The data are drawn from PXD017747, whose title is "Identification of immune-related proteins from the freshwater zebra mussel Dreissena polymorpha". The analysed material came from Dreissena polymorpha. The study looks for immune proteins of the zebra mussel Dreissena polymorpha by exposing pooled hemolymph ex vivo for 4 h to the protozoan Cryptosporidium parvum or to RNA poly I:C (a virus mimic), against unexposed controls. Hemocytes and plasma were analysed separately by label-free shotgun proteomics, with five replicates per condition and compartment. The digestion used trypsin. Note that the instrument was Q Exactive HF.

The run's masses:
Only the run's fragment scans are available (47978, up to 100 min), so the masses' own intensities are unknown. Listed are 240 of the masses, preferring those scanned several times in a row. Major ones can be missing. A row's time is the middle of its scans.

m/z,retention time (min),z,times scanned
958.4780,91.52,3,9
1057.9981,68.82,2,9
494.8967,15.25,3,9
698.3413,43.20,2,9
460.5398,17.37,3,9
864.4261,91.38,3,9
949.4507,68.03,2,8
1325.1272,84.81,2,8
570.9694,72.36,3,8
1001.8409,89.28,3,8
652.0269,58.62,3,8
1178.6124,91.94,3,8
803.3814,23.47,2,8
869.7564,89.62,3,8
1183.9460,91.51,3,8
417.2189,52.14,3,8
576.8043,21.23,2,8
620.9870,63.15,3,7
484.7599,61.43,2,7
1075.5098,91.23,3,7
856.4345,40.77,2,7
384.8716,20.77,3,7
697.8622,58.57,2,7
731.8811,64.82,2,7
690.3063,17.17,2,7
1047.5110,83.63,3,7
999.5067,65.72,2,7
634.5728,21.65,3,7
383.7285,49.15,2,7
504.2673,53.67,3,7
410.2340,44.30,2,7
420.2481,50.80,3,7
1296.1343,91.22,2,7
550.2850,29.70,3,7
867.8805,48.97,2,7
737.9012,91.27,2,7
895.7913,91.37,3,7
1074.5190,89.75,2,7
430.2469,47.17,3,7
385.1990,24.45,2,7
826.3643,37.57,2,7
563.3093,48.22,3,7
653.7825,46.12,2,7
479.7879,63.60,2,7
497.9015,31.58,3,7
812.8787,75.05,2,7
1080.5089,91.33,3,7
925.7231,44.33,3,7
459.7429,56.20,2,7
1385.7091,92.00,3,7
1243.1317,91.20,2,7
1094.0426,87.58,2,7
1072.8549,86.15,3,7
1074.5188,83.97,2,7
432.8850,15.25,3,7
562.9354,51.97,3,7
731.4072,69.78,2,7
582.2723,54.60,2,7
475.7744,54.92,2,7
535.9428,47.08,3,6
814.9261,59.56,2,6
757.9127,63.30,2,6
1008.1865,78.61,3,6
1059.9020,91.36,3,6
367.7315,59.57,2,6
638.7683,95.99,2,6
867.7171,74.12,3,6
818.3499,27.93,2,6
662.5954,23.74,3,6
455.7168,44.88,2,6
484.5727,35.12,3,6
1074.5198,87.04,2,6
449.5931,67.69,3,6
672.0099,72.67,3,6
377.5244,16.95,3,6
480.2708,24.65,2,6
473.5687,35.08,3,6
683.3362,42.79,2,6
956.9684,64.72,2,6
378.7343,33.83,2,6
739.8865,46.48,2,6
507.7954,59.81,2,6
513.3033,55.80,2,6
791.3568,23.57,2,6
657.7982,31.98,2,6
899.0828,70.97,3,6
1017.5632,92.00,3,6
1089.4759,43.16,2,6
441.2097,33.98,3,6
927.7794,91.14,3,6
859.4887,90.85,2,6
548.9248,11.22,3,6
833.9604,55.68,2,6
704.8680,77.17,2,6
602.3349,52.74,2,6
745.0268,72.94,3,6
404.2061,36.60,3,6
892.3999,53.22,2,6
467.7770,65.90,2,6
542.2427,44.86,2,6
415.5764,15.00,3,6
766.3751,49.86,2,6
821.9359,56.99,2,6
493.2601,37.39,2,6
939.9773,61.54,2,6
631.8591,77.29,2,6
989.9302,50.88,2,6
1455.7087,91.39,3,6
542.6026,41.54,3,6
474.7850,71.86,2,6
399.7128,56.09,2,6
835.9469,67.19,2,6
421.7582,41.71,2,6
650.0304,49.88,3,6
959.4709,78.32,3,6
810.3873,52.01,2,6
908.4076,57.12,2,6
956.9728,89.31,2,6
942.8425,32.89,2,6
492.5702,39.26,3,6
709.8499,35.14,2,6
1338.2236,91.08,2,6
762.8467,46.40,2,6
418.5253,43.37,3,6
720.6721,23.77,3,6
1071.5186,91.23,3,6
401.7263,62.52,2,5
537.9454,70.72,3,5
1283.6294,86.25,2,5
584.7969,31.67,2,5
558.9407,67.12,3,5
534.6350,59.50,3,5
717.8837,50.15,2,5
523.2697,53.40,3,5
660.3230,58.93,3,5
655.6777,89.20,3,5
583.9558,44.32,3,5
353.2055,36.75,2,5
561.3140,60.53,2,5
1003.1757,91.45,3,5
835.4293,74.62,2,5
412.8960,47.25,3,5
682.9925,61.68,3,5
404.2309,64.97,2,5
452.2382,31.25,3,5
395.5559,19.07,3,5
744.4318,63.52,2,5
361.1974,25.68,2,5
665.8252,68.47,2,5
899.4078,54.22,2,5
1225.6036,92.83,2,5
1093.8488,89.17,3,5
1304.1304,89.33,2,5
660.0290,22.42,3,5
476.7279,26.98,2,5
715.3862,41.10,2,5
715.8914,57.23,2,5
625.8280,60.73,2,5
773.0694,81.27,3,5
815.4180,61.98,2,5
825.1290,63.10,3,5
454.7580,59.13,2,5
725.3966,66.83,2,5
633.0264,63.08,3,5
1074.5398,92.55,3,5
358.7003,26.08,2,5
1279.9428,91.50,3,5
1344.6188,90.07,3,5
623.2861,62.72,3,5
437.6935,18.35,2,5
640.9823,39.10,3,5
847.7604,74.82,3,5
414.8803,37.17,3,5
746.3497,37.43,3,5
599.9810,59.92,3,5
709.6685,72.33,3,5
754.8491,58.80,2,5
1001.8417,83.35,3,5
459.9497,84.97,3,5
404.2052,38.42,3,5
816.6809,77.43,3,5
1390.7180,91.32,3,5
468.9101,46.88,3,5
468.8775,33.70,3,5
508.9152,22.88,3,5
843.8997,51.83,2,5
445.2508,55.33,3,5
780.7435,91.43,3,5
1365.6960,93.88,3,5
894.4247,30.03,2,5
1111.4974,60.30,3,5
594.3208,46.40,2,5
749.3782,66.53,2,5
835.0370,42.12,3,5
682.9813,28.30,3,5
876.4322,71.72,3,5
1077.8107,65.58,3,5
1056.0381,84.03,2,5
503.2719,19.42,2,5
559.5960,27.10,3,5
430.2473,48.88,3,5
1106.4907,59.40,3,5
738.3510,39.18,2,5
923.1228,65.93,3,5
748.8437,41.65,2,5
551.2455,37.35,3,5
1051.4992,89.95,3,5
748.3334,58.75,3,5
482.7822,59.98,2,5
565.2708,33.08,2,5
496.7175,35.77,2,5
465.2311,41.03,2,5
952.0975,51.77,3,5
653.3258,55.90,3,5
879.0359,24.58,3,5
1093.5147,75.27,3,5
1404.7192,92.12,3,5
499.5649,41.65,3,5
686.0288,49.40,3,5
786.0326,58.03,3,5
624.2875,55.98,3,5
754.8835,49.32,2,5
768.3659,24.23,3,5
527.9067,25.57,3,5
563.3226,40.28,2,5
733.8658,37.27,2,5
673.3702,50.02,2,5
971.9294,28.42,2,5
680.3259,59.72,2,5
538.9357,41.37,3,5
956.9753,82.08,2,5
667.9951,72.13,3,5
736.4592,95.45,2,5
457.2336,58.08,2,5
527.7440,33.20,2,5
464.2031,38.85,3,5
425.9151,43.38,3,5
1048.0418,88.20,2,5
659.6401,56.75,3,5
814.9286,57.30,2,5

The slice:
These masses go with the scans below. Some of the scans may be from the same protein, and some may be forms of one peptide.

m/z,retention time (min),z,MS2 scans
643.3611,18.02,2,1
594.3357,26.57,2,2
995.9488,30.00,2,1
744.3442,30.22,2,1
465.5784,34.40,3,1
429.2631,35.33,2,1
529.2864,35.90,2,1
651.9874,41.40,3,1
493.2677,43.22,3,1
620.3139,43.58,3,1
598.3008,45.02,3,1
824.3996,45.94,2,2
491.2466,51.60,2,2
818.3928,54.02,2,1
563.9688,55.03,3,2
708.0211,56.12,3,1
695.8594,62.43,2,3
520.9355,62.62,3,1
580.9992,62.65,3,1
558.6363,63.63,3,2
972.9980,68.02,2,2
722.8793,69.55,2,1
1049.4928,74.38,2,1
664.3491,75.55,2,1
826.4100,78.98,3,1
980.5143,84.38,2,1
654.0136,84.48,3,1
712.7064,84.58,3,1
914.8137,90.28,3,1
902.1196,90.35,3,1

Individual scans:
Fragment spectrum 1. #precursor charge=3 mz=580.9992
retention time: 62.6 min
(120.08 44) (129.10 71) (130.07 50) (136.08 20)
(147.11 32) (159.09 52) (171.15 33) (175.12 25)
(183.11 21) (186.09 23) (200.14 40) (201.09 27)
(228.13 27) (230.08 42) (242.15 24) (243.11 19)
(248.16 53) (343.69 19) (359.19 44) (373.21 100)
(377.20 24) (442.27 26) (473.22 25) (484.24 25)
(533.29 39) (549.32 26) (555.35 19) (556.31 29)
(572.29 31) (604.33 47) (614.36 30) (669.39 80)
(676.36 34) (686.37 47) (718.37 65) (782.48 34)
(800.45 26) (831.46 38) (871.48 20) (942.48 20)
Peptide: NLKAELLQLNAGVETK
Reliability: 50%
Competing matches: NLKAEILQLNAGVETK - 50%
I/L variants: identical fragment masses.
From: Sushi domain-containing protein (DPMN_061126, A0A9D4HI63)
Matched peaks, assuming the first:
  147.11 y1
  248.16 y2
  377.20 y3
  533.29 y5
  604.33 y6
  718.37 y7
  831.46 y8
  228.13 b2
  556.31 b5
  669.39 b6
  782.48 b7
  129.10 y1-H2O
  359.19 y3-H2O
  942.48 y9-NH3
  200.14 a2
  243.11 internal NAG
  442.27 internal LKAE

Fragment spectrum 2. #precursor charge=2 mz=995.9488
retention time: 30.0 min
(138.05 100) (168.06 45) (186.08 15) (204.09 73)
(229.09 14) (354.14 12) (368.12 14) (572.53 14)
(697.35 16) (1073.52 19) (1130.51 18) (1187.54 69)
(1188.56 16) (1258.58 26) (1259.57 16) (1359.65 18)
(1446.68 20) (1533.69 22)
Peptide: AAGGNSSSTAGGGSGGPKVEEVD
Reliability: 90%
From: Heat shock protein 70 (DPMN_108424, A0A9D4K8H8)
Matched peaks:
  1073.52 y11
  1130.51 y12
  1187.54 y13
  1258.58 y14
  1359.65 y15
  1446.68 y16
  1533.69 y17
  354.14 b5-NH3
  229.09 internal GGN

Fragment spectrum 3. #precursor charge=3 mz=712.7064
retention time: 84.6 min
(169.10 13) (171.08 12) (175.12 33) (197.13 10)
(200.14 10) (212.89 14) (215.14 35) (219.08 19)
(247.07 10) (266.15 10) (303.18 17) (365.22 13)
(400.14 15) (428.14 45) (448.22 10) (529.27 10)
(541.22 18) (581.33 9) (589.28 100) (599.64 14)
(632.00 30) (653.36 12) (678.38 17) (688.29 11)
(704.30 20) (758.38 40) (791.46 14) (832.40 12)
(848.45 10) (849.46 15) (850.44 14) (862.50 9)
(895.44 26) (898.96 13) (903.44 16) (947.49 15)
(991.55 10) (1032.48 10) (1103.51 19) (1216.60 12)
Peptide: ELPPAVEALLAEAKDPMADR
Reliability: 99%
From: a variant or close relative of Major vault protein (DPMN_006608, A0A9D4MVN2)
Matched peaks:
  175.12 y1
  589.28 y5
  704.30 y6
  832.40 y7
  903.44 y8
  1032.48 y9
  1103.51 y10
  1216.60 y11
  850.44 y16(2+)
  898.96 y17(2+)
  599.64 y17(3+)
  947.49 y18(2+)
  632.00 y18(3+)
  215.14 a2
  169.10 internal PA
  200.14 internal AK
  266.15 internal PPA
  365.22 internal PPAV
  581.33 internal PAVEAL

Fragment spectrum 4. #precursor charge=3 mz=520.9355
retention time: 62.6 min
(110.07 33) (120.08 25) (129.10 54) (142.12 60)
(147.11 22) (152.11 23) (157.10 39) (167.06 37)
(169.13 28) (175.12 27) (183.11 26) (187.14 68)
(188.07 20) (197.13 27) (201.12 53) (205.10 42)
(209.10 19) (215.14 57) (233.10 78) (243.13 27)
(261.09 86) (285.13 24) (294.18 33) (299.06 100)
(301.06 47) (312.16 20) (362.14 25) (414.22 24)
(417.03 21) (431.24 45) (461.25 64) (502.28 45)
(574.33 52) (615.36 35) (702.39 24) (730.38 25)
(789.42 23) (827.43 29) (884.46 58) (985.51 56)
Peptide: IEAESELSQLTNAR
Reliability: 90%
From: Major vault protein (DPMN_006608, A0A9D4MVN2)
Matched peaks:
  175.12 y1
  461.25 y4
  574.33 y5
  702.39 y6
  789.42 y7
  243.13 b2
  215.14 a2

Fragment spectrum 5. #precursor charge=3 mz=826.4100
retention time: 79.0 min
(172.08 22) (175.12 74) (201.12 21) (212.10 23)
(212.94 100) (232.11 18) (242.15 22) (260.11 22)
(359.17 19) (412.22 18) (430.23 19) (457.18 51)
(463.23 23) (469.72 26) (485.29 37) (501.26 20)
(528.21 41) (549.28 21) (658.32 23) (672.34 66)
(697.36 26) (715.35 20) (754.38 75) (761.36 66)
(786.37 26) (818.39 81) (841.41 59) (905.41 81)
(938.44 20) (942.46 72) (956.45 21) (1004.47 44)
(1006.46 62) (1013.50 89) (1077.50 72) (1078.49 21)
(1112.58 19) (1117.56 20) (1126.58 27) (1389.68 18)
Peptide: QMVDAIGASTLQAIATSGPDM(+15.99)QVR via the M+1 peak
Reliability: 98%
From: Major vault protein (DPMN_006608, A0A9D4MVN2)
Matched peaks:
  175.12 y1
  549.28 y4
  761.36 y6
  818.39 y7
  905.41 y8
  1006.46 y9
  1077.50 y10
  1389.68 y13
  260.11 b2
  359.17 b3
  658.32 b6
  715.35 b7
  786.37 b8
  754.38 y7-CH4SO
  942.46 y9-CH4SO
  1013.50 y10-CH4SO
  1126.58 y11-CH4SO
  457.18 b4-NH3
  528.21 b5-NH3
  956.45 b10-H2O
  232.11 a2
  242.15 internal LQ
  430.23 internal STLQ

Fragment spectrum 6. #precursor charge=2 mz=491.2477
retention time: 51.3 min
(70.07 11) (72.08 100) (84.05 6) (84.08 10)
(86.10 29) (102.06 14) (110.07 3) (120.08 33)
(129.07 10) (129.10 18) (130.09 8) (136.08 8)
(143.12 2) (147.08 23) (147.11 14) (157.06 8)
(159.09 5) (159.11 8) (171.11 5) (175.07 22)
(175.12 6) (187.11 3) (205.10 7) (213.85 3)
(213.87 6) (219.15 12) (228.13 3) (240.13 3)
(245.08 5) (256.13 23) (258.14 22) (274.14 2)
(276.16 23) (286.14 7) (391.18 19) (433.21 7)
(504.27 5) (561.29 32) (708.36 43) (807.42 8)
Peptide: SSVFGLDEK
Reliability: 99%
From: Major vault protein (DPMN_006608, A0A9D4MVN2)
Matched peaks:
  147.11 y1
  276.16 y2
  391.18 y3
  504.27 y4
  561.29 y5
  708.36 y6
  807.42 y7
  175.07 b2
  274.14 b3
  129.10 y1-H2O
  130.09 y1-NH3
  258.14 y2-H2O
  157.06 b2-H2O
  256.13 b3-H2O
  147.08 a2
  143.12 internal GL-CO
  159.11 internal SV-CO
  171.11 internal GL
  187.11 internal SV
  205.10 internal FG
  245.08 internal DE
  286.14 internal GLD
  433.21 internal FGLD
  72.08 imm V
  84.05 imm E-H2O
  84.08 imm K-NH3
  86.10 imm L/I
  102.06 imm E
  120.08 imm F

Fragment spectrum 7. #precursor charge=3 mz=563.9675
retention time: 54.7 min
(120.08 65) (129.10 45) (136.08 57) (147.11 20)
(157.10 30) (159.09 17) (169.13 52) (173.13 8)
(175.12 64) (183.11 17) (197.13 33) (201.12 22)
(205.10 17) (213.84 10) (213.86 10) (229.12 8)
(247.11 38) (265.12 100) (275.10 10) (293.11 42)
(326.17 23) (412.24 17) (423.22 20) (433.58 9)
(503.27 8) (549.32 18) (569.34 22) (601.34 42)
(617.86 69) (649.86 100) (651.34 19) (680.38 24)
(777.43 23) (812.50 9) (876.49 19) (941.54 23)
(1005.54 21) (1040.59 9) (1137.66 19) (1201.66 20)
Peptide: EYVPPVEVEVVM(+15.99)KR
Reliability: 99%
From: Major vault protein (DPMN_006608, A0A9D4MVN2)
Matched peaks:
  175.12 y1
  549.32 y4
  777.43 y6
  876.49 y7
  1005.54 y8
  1201.66 y10
  601.34 y10(2+)
  649.86 y11(2+)
  433.58 y11(3+)
  293.11 b2
  812.50 y7-CH4SO
  941.54 y8-CH4SO
  1137.66 y10-CH4SO
  569.34 y10-CH4SO(2+)
  617.86 y11-CH4SO(2+)
  275.10 b2-H2O
  265.12 a2
  169.13 internal VP-CO
  197.13 internal VP
  201.12 internal VE-CO
  229.12 internal VE
  326.17 internal PVE
  423.22 internal PPVE
  651.34 internal PPVEVE
  136.08 imm Y

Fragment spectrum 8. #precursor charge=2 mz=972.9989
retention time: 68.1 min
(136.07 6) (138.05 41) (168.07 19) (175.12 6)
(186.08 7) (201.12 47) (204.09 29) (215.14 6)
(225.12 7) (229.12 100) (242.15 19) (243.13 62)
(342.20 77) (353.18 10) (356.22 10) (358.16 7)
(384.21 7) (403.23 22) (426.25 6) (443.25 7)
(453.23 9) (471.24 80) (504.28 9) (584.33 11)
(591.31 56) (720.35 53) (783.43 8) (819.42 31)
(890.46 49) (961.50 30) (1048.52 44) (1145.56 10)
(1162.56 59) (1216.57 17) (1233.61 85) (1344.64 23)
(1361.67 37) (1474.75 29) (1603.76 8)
Peptide: DLLELQANSAAVESTGQAK
Reliability: 99%
From: a variant or close relative of Major vault protein (DPMN_006608, A0A9D4MVN2)
Matched peaks:
  403.23 y4
  504.28 y5
  591.31 y6
  720.35 y7
  819.42 y8
  890.46 y9
  961.50 y10
  1048.52 y11
  1162.56 y12
  1233.61 y13
  1361.67 y14
  1474.75 y15
  229.12 b2
  342.20 b3
  471.24 b4
  584.33 b5
  783.43 b7
  1216.57 y13-NH3
  1344.64 y14-NH3
  453.23 b4-H2O
  201.12 a2
  443.25 a4
  215.14 internal LE-CO
  225.12 internal LE-H2O
  242.15 internal LQ
  243.13 internal LE
  356.22 internal LLE

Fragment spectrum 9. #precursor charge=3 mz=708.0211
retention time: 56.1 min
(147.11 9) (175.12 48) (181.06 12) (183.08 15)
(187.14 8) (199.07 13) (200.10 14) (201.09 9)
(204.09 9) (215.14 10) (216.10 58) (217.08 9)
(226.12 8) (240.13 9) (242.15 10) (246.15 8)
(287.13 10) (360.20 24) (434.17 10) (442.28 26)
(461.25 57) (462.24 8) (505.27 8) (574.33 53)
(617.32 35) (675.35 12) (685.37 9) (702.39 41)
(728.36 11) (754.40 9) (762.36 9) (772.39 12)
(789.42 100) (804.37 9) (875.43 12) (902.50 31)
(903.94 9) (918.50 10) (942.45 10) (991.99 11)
Compared with scan 4, the neutral mass is about 561.26 Da heavier. Recurring here: scan 4's y1, y4, y5, y6 and y7.
Peptide: SQAM(+15.99)KIEAESELSQLTNAR
Reliability: 99%
From: Major vault protein (DPMN_006608, A0A9D4MVN2)
Matched peaks:
  175.12 y1
  246.15 y2
  360.20 y3
  461.25 y4
  574.33 y5
  702.39 y6
  789.42 y7
  902.50 y8
  216.10 b2
  287.13 b3
  434.17 b4
  675.35 b6
  875.43 b8
  685.37 y6-NH3
  772.39 y7-NH3
  199.07 b2-NH3
  183.08 internal EA-H2O
  187.14 internal LT-CO
  200.10 internal QA
  201.09 internal EA
  215.14 internal LT
  217.08 internal ES
  242.15 internal QL

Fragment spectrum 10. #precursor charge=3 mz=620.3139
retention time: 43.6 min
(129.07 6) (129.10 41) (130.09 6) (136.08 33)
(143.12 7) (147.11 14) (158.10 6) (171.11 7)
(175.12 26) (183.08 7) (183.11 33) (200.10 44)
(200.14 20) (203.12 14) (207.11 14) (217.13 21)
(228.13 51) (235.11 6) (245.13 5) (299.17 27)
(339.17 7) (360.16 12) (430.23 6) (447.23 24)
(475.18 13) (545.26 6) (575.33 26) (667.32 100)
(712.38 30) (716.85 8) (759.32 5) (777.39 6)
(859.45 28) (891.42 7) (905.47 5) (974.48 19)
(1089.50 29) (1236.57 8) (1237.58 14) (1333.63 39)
Peptide: GAVAQVPFDDFHKNSAR
Reliability: 99%
From: Major vault protein (DPMN_006608, A0A9D4MVN2)
Matched peaks:
  175.12 y1
  447.23 y4
  575.33 y5
  712.38 y6
  859.45 y7
  430.23 y7(2+)
  974.48 y8
  1089.50 y9
  545.26 y9(2+)
  1236.57 y10
  1333.63 y11
  667.32 y11(2+)
  716.85 y12(2+)
  129.07 b2
  228.13 b3
  299.17 b4
  200.14 a3
  143.12 internal AV-CO
  171.11 internal AV
  200.10 internal AQ
  217.13 internal PF-CO
  245.13 internal PF
  360.16 internal PFD
  475.18 internal PFDD

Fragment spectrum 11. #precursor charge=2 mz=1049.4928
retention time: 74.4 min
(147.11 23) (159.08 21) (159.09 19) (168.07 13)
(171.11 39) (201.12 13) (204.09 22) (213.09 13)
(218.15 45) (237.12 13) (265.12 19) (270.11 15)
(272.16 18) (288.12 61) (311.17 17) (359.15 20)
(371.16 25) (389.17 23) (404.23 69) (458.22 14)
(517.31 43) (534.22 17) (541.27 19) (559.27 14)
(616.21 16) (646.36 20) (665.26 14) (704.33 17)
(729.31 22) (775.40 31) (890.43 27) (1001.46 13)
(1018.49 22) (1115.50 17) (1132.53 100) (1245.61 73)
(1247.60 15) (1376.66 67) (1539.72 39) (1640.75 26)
Peptide: AVTGETYMINQDEELWAK
Reliability: 99%
From: Major vault protein (DPMN_006608, A0A9D4MVN2)
Matched peaks:
  147.11 y1
  218.15 y2
  404.23 y3
  517.31 y4
  646.36 y5
  775.40 y6
  890.43 y7
  1018.49 y8
  1132.53 y9
  1245.61 y10
  1376.66 y11
  1539.72 y12
  1640.75 y13
  171.11 b2
  272.16 b3
  458.22 b5
  559.27 b6
  201.12 y2-NH3
  1001.46 y8-NH3
  1115.50 y9-NH3
  311.17 b4-H2O
  541.27 b6-H2O
  704.33 b7-H2O
  159.08 internal TG
  237.12 internal TY-CO
  265.12 internal TY
  270.11 internal TGE-H2O
  288.12 internal TGE
  389.17 internal TGET
  159.09 imm W

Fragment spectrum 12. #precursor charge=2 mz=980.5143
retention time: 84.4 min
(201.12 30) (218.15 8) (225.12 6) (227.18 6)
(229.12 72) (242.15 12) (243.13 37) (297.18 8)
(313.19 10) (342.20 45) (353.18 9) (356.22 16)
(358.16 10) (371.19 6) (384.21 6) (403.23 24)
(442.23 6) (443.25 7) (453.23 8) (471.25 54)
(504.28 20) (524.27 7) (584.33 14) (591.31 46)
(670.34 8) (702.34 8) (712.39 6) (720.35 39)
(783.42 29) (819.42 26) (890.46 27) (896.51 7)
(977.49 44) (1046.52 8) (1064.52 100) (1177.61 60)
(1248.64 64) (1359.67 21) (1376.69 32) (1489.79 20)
Peptide: DLLELQALSSAVESTGQAK
Reliability: 99%
From: Major vault protein (DPMN_006608, A0A9D4MVN2)
Matched peaks:
  218.15 y2
  403.23 y4
  504.28 y5
  591.31 y6
  720.35 y7
  819.42 y8
  890.46 y9
  977.49 y10
  1064.52 y11
  1177.61 y12
  1248.64 y13
  1376.69 y14
  1489.79 y15
  229.12 b2
  342.20 b3
  471.25 b4
  584.33 b5
  712.39 b6
  783.42 b7
  896.51 b8
  702.34 y7-H2O
  1359.67 y14-NH3
  453.23 b4-H2O
  201.12 a2
  443.25 a4
  225.12 internal LE-H2O
  227.18 internal LL
  242.15 internal LQ
  243.13 internal LE
  313.19 internal LQA
  353.18 internal ELQ-H2O
  356.22 internal LLE
  371.19 internal ELQ
  442.23 internal ELQA

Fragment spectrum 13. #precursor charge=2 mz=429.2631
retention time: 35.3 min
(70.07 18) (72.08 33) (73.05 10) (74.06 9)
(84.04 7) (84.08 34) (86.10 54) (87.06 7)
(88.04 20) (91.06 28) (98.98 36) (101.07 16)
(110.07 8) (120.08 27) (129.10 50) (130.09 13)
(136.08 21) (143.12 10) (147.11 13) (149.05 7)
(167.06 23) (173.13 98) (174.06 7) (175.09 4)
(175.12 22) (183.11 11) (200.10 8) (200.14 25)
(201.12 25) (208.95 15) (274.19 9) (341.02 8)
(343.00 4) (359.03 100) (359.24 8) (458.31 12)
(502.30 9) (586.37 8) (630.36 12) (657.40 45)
Peptide: TVAQVALR
Reliability: 90%
From: NADP-dependent oxidoreductase domain-containing protein (DPMN_009316, A0A9D4MWP2)
Matched peaks:
  175.12 y1
  359.24 y3
  458.31 y4
  586.37 y5
  657.40 y6
  201.12 b2
  183.11 b2-H2O
  74.06 a1
  173.13 a2
  72.08 imm V
  84.04 imm Q-NH3
  86.10 imm L/I
  101.07 imm Q

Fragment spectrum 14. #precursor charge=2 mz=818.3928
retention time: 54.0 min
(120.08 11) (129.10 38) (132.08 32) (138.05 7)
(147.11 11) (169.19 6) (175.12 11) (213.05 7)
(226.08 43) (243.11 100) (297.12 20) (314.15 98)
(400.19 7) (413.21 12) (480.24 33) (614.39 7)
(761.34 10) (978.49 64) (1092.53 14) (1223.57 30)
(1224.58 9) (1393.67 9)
Peptide: NQAVMNPSNTVFDAK
Reliability: 99%
From: Heat shock protein 70 (DPMN_108424, A0A9D4K8H8)
Matched peaks:
  147.11 y1
  480.24 y4
  978.49 y9
  1092.53 y10
  1223.57 y11
  1393.67 y13
  243.11 b2
  314.15 b3
  413.21 b4
  129.10 y1-H2O
  226.08 b2-NH3
  297.12 b3-NH3
  120.08 imm F

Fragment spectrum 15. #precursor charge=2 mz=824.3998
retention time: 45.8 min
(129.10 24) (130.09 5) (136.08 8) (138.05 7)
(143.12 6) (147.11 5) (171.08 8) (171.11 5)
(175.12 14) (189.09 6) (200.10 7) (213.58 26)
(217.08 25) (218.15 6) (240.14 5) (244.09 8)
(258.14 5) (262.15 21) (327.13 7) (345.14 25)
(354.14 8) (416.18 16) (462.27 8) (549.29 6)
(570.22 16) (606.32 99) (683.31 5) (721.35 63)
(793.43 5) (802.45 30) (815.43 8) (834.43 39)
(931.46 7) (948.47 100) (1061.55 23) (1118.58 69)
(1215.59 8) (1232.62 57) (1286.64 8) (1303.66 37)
Peptide: TDQANGLNIDGSTVSR
Reliability: 99%
From: Sushi domain-containing protein (DPMN_061126, A0A9D4HI63)
Matched peaks:
  175.12 y1
  262.15 y2
  462.27 y4
  549.29 y5
  606.32 y6
  721.35 y7
  834.43 y8
  948.47 y9
  1061.55 y10
  1118.58 y11
  1232.62 y12
  1303.66 y13
  217.08 b2
  345.14 b3
  416.18 b4
  931.46 y9-NH3
  1215.59 y12-NH3
  1286.64 y13-NH3
  327.13 b3-H2O
  570.22 b6-NH3
  683.31 b7-NH3
  189.09 a2
  143.12 internal GL-CO
  171.11 internal GL
  200.10 internal QA
  244.09 internal DQ

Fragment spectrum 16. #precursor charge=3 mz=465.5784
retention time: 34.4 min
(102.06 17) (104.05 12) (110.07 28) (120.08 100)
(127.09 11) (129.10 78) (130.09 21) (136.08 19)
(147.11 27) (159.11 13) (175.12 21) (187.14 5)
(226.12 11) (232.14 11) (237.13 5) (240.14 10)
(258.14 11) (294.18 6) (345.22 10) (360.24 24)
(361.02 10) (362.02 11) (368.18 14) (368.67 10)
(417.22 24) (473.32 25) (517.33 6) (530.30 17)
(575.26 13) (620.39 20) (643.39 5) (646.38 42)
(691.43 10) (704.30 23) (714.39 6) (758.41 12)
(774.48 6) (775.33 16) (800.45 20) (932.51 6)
Peptide: MRDTAEAFLGRK
Reliability: 99%
From: Heat shock protein 70 (DPMN_108424, A0A9D4K8H8)
Matched peaks:
  147.11 y1
  360.24 y3
  473.32 y4
  620.39 y5
  691.43 y6
  575.26 b5
  704.30 b6
  775.33 b7
  129.10 y1-H2O
  130.09 y1-NH3
  102.06 imm E
  104.05 imm M
  120.08 imm F

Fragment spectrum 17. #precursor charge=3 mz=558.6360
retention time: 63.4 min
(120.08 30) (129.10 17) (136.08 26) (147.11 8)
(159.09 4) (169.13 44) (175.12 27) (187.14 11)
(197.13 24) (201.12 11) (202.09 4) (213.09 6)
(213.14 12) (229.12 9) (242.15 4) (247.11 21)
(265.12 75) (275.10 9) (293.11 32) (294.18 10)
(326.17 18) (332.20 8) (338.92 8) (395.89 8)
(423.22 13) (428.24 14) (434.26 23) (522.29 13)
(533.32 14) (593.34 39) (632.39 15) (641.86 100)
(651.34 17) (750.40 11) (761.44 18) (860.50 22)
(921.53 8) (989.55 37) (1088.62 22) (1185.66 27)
Compared with scan 7, this peptide measures about 15.99 Da lighter. Shared peaks include that scan's b2 and y1. Shifted by that mass: scan 7's y4 to 533.32, y6 to 761.44, y7 to 860.50, y8 to 989.55, y10 to 1185.66.
Peptide: EYVPPVEVEVVMKR
Reliability: 99%
From: Major vault protein (DPMN_006608, A0A9D4MVN2)
Matched peaks:
  175.12 y1
  434.26 y3
  533.32 y4
  632.39 y5
  761.44 y6
  860.50 y7
  989.55 y8
  1088.62 y9
  1185.66 y10
  593.34 y10(2+)
  641.86 y11(2+)
  428.24 y11(3+)
  293.11 b2
  750.40 b13(2+)
  275.10 b2-H2O
  265.12 a2
  169.13 internal VP-CO
  197.13 internal VP
  201.12 internal VE-CO
  229.12 internal VE
  294.18 internal VPP
  326.17 internal PVE
  423.22 internal PPVE
  522.29 internal PPVEV
  651.34 internal PPVEVE
  136.08 imm Y

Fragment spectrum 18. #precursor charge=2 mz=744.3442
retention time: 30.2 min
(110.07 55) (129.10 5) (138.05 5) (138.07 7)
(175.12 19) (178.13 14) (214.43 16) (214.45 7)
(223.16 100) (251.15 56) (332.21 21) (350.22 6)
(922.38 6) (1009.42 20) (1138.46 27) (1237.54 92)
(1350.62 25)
Peptide: HIVESC(+57.02)EESLER
Reliability: 99%
From: NADP-dependent oxidoreductase domain-containing protein (DPMN_009316, A0A9D4MWP2)
Matched peaks:
  175.12 y1
  922.38 y7
  1009.42 y8
  1138.46 y9
  1237.54 y10
  1350.62 y11
  251.15 b2
  350.22 b3
  332.21 b3-H2O
  223.16 a2
  110.07 imm H

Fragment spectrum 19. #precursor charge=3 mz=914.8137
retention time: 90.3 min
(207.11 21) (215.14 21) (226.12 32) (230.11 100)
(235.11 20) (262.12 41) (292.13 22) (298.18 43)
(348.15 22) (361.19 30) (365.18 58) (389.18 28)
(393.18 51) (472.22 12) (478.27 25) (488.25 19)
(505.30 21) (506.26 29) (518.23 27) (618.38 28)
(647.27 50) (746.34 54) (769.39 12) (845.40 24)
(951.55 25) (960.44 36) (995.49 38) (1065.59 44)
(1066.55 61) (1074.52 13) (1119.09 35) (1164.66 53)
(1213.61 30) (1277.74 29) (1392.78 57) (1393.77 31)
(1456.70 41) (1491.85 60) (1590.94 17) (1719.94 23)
Peptide: TGAYLPGAYEEVVDIVNAYVLTEKK
Reliability: 99%
From: a variant or close relative of Major vault protein (DPMN_006608, A0A9D4MVN2)
Matched peaks:
  505.30 y4
  618.38 y5
  951.55 y8
  1065.59 y9
  1164.66 y10
  1277.74 y11
  1392.78 y12
  1491.85 y13
  1719.94 y15
  1119.09 y20(2+)
  230.11 b3
  393.18 b4
  506.26 b5
  488.25 b5-H2O
  365.18 a4
  478.27 a5
  207.11 internal AY-CO
  215.14 internal LT
  226.12 internal PGA
  235.11 internal AY
  292.13 internal GAY
  389.18 internal PGAY
  518.23 internal PGAYE
  647.27 internal PGAYEE

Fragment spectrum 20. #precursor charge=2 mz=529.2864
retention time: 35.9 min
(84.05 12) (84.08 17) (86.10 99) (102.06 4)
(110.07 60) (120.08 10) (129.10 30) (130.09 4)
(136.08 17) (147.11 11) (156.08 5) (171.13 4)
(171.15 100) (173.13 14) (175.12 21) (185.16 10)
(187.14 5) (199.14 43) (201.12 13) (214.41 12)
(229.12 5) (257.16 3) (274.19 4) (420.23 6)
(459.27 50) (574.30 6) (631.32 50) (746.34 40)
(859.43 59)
Peptide: VVLDGN(+0.98)GQVR
Reliability: 98%
From: Major vault protein (DPMN_006608, A0A9D4MVN2)
Matched peaks:
  175.12 y1
  274.19 y2
  459.27 y4
  574.30 y5
  631.32 y6
  746.34 y7
  859.43 y8
  199.14 b2
  257.16 y2-NH3
  171.15 a2
  201.12 internal LD-CO
  229.12 internal LD
  84.05 imm Q-NH3
  86.10 imm L/I

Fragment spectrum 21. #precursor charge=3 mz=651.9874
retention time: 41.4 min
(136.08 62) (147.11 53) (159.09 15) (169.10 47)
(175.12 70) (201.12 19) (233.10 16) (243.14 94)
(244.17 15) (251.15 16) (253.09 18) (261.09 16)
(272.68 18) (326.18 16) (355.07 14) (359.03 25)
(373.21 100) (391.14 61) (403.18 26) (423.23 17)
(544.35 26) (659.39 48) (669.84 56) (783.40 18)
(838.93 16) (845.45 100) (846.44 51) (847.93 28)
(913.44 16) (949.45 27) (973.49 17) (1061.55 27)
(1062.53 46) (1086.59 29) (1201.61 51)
Peptide: GAMENIHDLQGEDLQKR
Reliability: 99%
From: Phosphatidylinositol transfer protein N-terminal domain-containing protein (DPMN_100123, A0A9D4LGS8)
Matched peaks:
  175.12 y1
  544.35 y4
  272.68 y4(2+)
  659.39 y5
  845.45 y7
  423.23 y7(2+)
  973.49 y8
  1086.59 y9
  1201.61 y10
  669.84 y11(2+)
  783.40 y13(2+)
  847.93 y14(2+)
  913.44 y15(2+)
  838.93 y14-H2O(2+)

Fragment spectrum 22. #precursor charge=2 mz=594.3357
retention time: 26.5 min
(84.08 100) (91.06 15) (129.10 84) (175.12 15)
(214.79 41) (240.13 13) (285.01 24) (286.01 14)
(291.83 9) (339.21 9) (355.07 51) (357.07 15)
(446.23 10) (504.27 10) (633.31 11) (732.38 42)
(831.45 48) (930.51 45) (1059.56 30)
Peptide: KEVVVEETVR
Reliability: 99%
From: Major vault protein (DPMN_006608, A0A9D4MVN2)
Matched peaks:
  175.12 y1
  504.27 y4
  633.31 y5
  732.38 y6
  831.45 y7
  930.51 y8
  1059.56 y9
  240.13 b2-H2O
  84.08 imm K-NH3

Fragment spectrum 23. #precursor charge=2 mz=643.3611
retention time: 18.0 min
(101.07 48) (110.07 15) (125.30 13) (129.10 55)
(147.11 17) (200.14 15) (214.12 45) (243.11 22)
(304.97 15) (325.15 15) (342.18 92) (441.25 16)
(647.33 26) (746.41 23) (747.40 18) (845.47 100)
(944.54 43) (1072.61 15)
Peptide: VNQVVVEKENK
Reliability: 99%
From: Sushi domain-containing protein (DPMN_061126, A0A9D4HI63)
Matched peaks:
  147.11 y1
  647.33 y5
  746.41 y6
  845.47 y7
  944.54 y8
  1072.61 y9
  214.12 b2
  342.18 b3
  441.25 b4
  129.10 y1-H2O
  325.15 b3-NH3
  243.11 internal NQ
  101.07 imm Q

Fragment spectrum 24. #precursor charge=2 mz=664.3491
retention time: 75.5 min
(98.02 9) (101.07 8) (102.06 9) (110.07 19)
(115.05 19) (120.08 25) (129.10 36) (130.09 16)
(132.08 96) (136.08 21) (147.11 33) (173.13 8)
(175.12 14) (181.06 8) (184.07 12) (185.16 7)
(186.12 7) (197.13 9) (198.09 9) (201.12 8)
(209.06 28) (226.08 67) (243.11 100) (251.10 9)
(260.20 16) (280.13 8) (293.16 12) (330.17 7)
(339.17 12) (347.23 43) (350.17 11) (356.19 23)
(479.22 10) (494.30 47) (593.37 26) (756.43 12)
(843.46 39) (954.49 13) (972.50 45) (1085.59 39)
Peptide: NQLESYVFSLK
Reliability: 99%
From: Heat shock protein 70 (DPMN_108424, A0A9D4K8H8)
Matched peaks:
  147.11 y1
  260.20 y2
  347.23 y3
  494.30 y4
  593.37 y5
  756.43 y6
  843.46 y7
  972.50 y8
  1085.59 y9
  243.11 b2
  356.19 b3
  129.10 y1-H2O
  130.09 y1-NH3
  954.49 y8-H2O
  226.08 b2-NH3
  339.17 b3-NH3
  173.13 internal SL-CO
  201.12 internal SL
  251.10 internal SY
  350.17 internal SYV
  101.07 imm Q
  102.06 imm E
  120.08 imm F
  136.08 imm Y

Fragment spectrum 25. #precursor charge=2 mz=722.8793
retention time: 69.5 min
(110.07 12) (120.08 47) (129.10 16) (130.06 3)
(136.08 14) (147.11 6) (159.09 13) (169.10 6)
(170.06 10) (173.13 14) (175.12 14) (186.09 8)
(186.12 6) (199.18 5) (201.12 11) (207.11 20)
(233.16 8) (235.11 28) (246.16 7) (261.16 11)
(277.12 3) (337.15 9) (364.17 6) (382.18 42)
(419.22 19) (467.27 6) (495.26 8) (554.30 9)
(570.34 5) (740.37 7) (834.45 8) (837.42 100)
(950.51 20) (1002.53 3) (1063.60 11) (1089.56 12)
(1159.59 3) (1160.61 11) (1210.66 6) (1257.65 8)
Peptide: SFFLLPGEHLER
Reliability: 90%
From: a variant or close relative of Major vault protein (DPMN_006608, A0A9D4MVN2)
Matched peaks:
  175.12 y1
  554.30 y4
  740.37 y6
  837.42 y7
  419.22 y7(2+)
  950.51 y8
  1063.60 y9
  1210.66 y10
  235.11 b2
  382.18 b3
  495.26 b4
  364.17 b3-H2O
  207.11 a2
  467.27 a4
  233.16 internal FL-CO
  261.16 internal FL
  110.07 imm H
  120.08 imm F

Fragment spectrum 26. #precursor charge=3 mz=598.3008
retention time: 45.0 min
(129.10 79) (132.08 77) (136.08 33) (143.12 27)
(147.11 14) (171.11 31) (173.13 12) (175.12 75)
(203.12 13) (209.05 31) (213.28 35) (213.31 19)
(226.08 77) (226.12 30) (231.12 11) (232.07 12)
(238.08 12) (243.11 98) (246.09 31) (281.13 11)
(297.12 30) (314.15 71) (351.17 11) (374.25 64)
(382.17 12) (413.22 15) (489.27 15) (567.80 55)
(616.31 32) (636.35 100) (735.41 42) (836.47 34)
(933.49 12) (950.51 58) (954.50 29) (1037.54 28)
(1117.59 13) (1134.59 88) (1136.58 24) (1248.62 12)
Peptide: NQAVMNPSNTVFDAKR via the M+1 peak
Reliability: 99%
From: Heat shock protein 70 (DPMN_108424, A0A9D4K8H8)
Matched peaks:
  175.12 y1
  374.25 y3
  489.27 y4
  636.35 y5
  735.41 y6
  836.47 y7
  950.51 y8
  1037.54 y9
  1134.59 y10
  567.80 y10(2+)
  1248.62 y11
  243.11 b2
  314.15 b3
  413.22 b4
  933.49 y8-NH3
  616.31 y11-NH3(2+)
  226.08 b2-NH3
  297.12 b3-NH3
  143.12 internal AV-CO
  171.11 internal AV
  203.12 internal VM-CO
  231.12 internal VM
  246.09 internal MN

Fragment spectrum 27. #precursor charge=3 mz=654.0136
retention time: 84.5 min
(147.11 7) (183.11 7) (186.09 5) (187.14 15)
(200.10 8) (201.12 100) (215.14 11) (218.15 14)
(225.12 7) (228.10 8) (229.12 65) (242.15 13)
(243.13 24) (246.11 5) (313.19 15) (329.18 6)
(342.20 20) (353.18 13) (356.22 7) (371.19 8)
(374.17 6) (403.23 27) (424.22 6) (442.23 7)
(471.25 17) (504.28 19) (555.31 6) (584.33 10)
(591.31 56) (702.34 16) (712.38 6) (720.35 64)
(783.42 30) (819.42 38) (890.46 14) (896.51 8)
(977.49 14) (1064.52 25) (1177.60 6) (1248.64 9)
Same neutral mass as scan 12, in a different charge state and at about the same time. Shared peaks include that scan's y6, y7, y8, y9, y10, y11, y12 and y13.
Peptide: DLLELQALSSAVESTGQAK
Reliability: 99%
From: Major vault protein (DPMN_006608, A0A9D4MVN2)
Matched peaks:
  147.11 y1
  218.15 y2
  403.23 y4
  504.28 y5
  591.31 y6
  720.35 y7
  819.42 y8
  890.46 y9
  977.49 y10
  1064.52 y11
  1177.60 y12
  1248.64 y13
  229.12 b2
  342.20 b3
  471.25 b4
  584.33 b5
  712.38 b6
  783.42 b7
  896.51 b8
  329.18 y3-NH3
  702.34 y7-H2O
  201.12 a2
  186.09 internal GQ
  200.10 internal QA
  215.14 internal LE-CO
  225.12 internal LE-H2O
  228.10 internal SSA-H2O
  242.15 internal LQ
  243.13 internal LE
  246.11 internal SSA
  313.19 internal LQA
  353.18 internal ELQ-H2O
  356.22 internal LLE
  371.19 internal ELQ
  374.17 internal STGQ

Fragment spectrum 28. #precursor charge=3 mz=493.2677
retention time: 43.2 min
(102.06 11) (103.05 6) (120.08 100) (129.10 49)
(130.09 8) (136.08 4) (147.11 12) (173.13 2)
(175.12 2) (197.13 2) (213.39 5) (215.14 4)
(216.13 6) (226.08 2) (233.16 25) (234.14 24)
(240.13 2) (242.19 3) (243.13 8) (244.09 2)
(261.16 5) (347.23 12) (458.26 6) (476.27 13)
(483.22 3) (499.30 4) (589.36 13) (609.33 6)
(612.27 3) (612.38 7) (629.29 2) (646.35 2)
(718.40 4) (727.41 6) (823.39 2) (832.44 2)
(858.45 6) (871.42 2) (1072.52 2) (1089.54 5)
Peptide: FLKEQNELELSK
Reliability: 99%
From: Major vault protein (DPMN_006608, A0A9D4MVN2)
Matched peaks:
  147.11 y1
  234.14 y2
  347.23 y3
  476.27 y4
  589.36 y5
  718.40 y6
  832.44 y7
  1089.54 y9
  609.33 y10(2+)
  261.16 b2
  646.35 b5
  129.10 y1-H2O
  130.09 y1-NH3
  216.13 y2-H2O
  458.26 y4-H2O
  1072.52 y9-NH3
  233.16 a2
  215.14 internal EL-CO
  226.08 internal NE-H2O
  242.19 internal LK
  243.13 internal EL
  244.09 internal NE
  102.06 imm E
  120.08 imm F

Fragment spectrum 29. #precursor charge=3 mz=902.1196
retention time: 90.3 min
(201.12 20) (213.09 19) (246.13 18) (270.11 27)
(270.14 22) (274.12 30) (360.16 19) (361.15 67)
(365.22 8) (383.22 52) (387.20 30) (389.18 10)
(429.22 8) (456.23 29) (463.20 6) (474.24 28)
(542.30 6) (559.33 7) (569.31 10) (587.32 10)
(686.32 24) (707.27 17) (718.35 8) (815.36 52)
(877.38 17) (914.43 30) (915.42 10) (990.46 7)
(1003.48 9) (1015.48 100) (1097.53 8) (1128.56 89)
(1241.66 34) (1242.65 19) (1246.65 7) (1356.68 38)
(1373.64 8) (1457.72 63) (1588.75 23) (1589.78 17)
Peptide: SLC(+57.02)LLLGPDFMTDIITVETSDHAR
Reliability: 99%
From: a variant or close relative of Major vault protein (DPMN_006608, A0A9D4MVN2)
Matched peaks:
  383.22 y3
  686.32 y6
  815.36 y7
  914.43 y8
  1015.48 y9
  1128.56 y10
  1241.66 y11
  1356.68 y12
  1457.72 y13
  1588.75 y14
  201.12 b2
  361.15 b3
  474.24 b4
  587.32 b5
  456.23 b4-H2O
  569.31 b5-H2O
  559.33 a5
  213.09 internal PD
  246.13 internal LC(+57.02)-CO
  270.11 internal GPD
  274.12 internal LC(+57.02)
  360.16 internal PDF
  387.20 internal LC(+57.02)L
  707.27 internal PDFMTD

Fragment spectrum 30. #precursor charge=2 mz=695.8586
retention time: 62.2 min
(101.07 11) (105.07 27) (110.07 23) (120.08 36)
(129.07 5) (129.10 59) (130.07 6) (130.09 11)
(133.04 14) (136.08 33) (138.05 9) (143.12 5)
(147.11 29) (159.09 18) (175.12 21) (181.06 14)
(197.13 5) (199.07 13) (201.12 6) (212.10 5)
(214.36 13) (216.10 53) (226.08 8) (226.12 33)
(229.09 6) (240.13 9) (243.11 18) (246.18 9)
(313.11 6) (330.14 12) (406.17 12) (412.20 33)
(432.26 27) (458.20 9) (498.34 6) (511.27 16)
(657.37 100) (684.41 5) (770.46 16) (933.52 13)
Peptide: unknown

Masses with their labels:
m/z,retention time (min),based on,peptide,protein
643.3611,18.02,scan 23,VNQVVVEKENK,Sushi domain-containing protein (A0A9D4HI63)
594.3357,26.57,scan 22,KEVVVEETVR,Major vault protein (A0A9D4MVN2)
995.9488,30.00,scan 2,AAGGNSSSTAGGGSGGPKVEEVD,Heat shock protein 70 (A0A9D4K8H8)
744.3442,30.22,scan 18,HIVESC(+57.02)EESLER,NADP-dependent oxidoreductase domain-containing protein (A0A9D4MWP2)
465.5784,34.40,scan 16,MRDTAEAFLGRK,Heat shock protein 70 (A0A9D4K8H8)
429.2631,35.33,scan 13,TVAQVALR,NADP-dependent oxidoreductase domain-containing protein (A0A9D4MWP2)
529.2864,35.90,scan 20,VVLDGN(+0.98)GQVR,Major vault protein (A0A9D4MVN2)
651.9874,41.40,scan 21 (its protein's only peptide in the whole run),GAMENIHDLQGEDLQKR,Phosphatidylinositol transfer protein N-terminal domain-containing protein (A0A9D4LGS8) (rests on one peptide)
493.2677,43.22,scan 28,FLKEQNELELSK,Major vault protein (A0A9D4MVN2)
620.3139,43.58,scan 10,GAVAQVPFDDFHKNSAR,Major vault protein (A0A9D4MVN2)
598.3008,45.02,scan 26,NQAVMNPSNTVFDAKR via the M+1 peak,Heat shock protein 70 (A0A9D4K8H8)
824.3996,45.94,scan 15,TDQANGLNIDGSTVSR,Sushi domain-containing protein (A0A9D4HI63)
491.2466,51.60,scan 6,SSVFGLDEK,Major vault protein (A0A9D4MVN2)
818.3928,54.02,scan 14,NQAVMNPSNTVFDAK,Heat shock protein 70 (A0A9D4K8H8)
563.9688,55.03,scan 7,EYVPPVEVEVVM(+15.99)KR,Major vault protein (A0A9D4MVN2)
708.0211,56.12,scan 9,SQAM(+15.99)KIEAESELSQLTNAR,Major vault protein (A0A9D4MVN2)
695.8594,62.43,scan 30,no label,-
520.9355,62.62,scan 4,IEAESELSQLTNAR,Major vault protein (A0A9D4MVN2)
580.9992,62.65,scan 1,NLKAELLQLNAGVETK (I or L uncertain),Sushi domain-containing protein (A0A9D4HI63)
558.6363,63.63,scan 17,EYVPPVEVEVVMKR,Major vault protein (A0A9D4MVN2)
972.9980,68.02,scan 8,DLLELQANSAAVESTGQAK,a variant or close relative of Major vault protein (A0A9D4MVN2)
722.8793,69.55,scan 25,SFFLLPGEHLER,a variant or close relative of Major vault protein (A0A9D4MVN2)
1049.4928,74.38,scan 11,AVTGETYMINQDEELWAK,Major vault protein (A0A9D4MVN2)
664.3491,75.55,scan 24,NQLESYVFSLK,Heat shock protein 70 (A0A9D4K8H8)
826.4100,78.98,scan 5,QMVDAIGASTLQAIATSGPDM(+15.99)QVR via the M+1 peak,Major vault protein (A0A9D4MVN2)
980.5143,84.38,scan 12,DLLELQALSSAVESTGQAK,Major vault protein (A0A9D4MVN2)
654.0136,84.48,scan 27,DLLELQALSSAVESTGQAK,Major vault protein (A0A9D4MVN2)
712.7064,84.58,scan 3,ELPPAVEALLAEAKDPMADR,a variant or close relative of Major vault protein (A0A9D4MVN2)
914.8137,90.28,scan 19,TGAYLPGAYEEVVDIVNAYVLTEKK,a variant or close relative of Major vault protein (A0A9D4MVN2)
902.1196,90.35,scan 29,SLC(+57.02)LLLGPDFMTDIITVETSDHAR,a variant or close relative of Major vault protein (A0A9D4MVN2)

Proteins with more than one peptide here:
- Scans 1, 15 and 23: 3 peptides of Sushi domain-containing protein (DPMN_061126, A0A9D4HI63). These scans cover residues 123-133, 234-249 and 728-743 of its 758 residues.
- Scans 2, 14, 16, 24 and 26: 5 peptides of Heat shock protein 70 (DPMN_108424, A0A9D4K8H8). These scans cover residues 54-69, 124-135, 538-548 and 609-631 of its 631 residues.
- Scans 3, 4, 5, 6, 7, 8, 9, 10, 11, 12, 17, 19, 20, 22, 25, 27, 28 and 29: 16 peptides of Major vault protein (DPMN_006608, A0A9D4MVN2) or of its close relatives.
- Scans 13 and 18: 2 peptides of NADP-dependent oxidoreductase domain-containing protein (DPMN_009316, A0A9D4MWP2). These scans cover residues 106-117 and 281-288 of its 362 residues.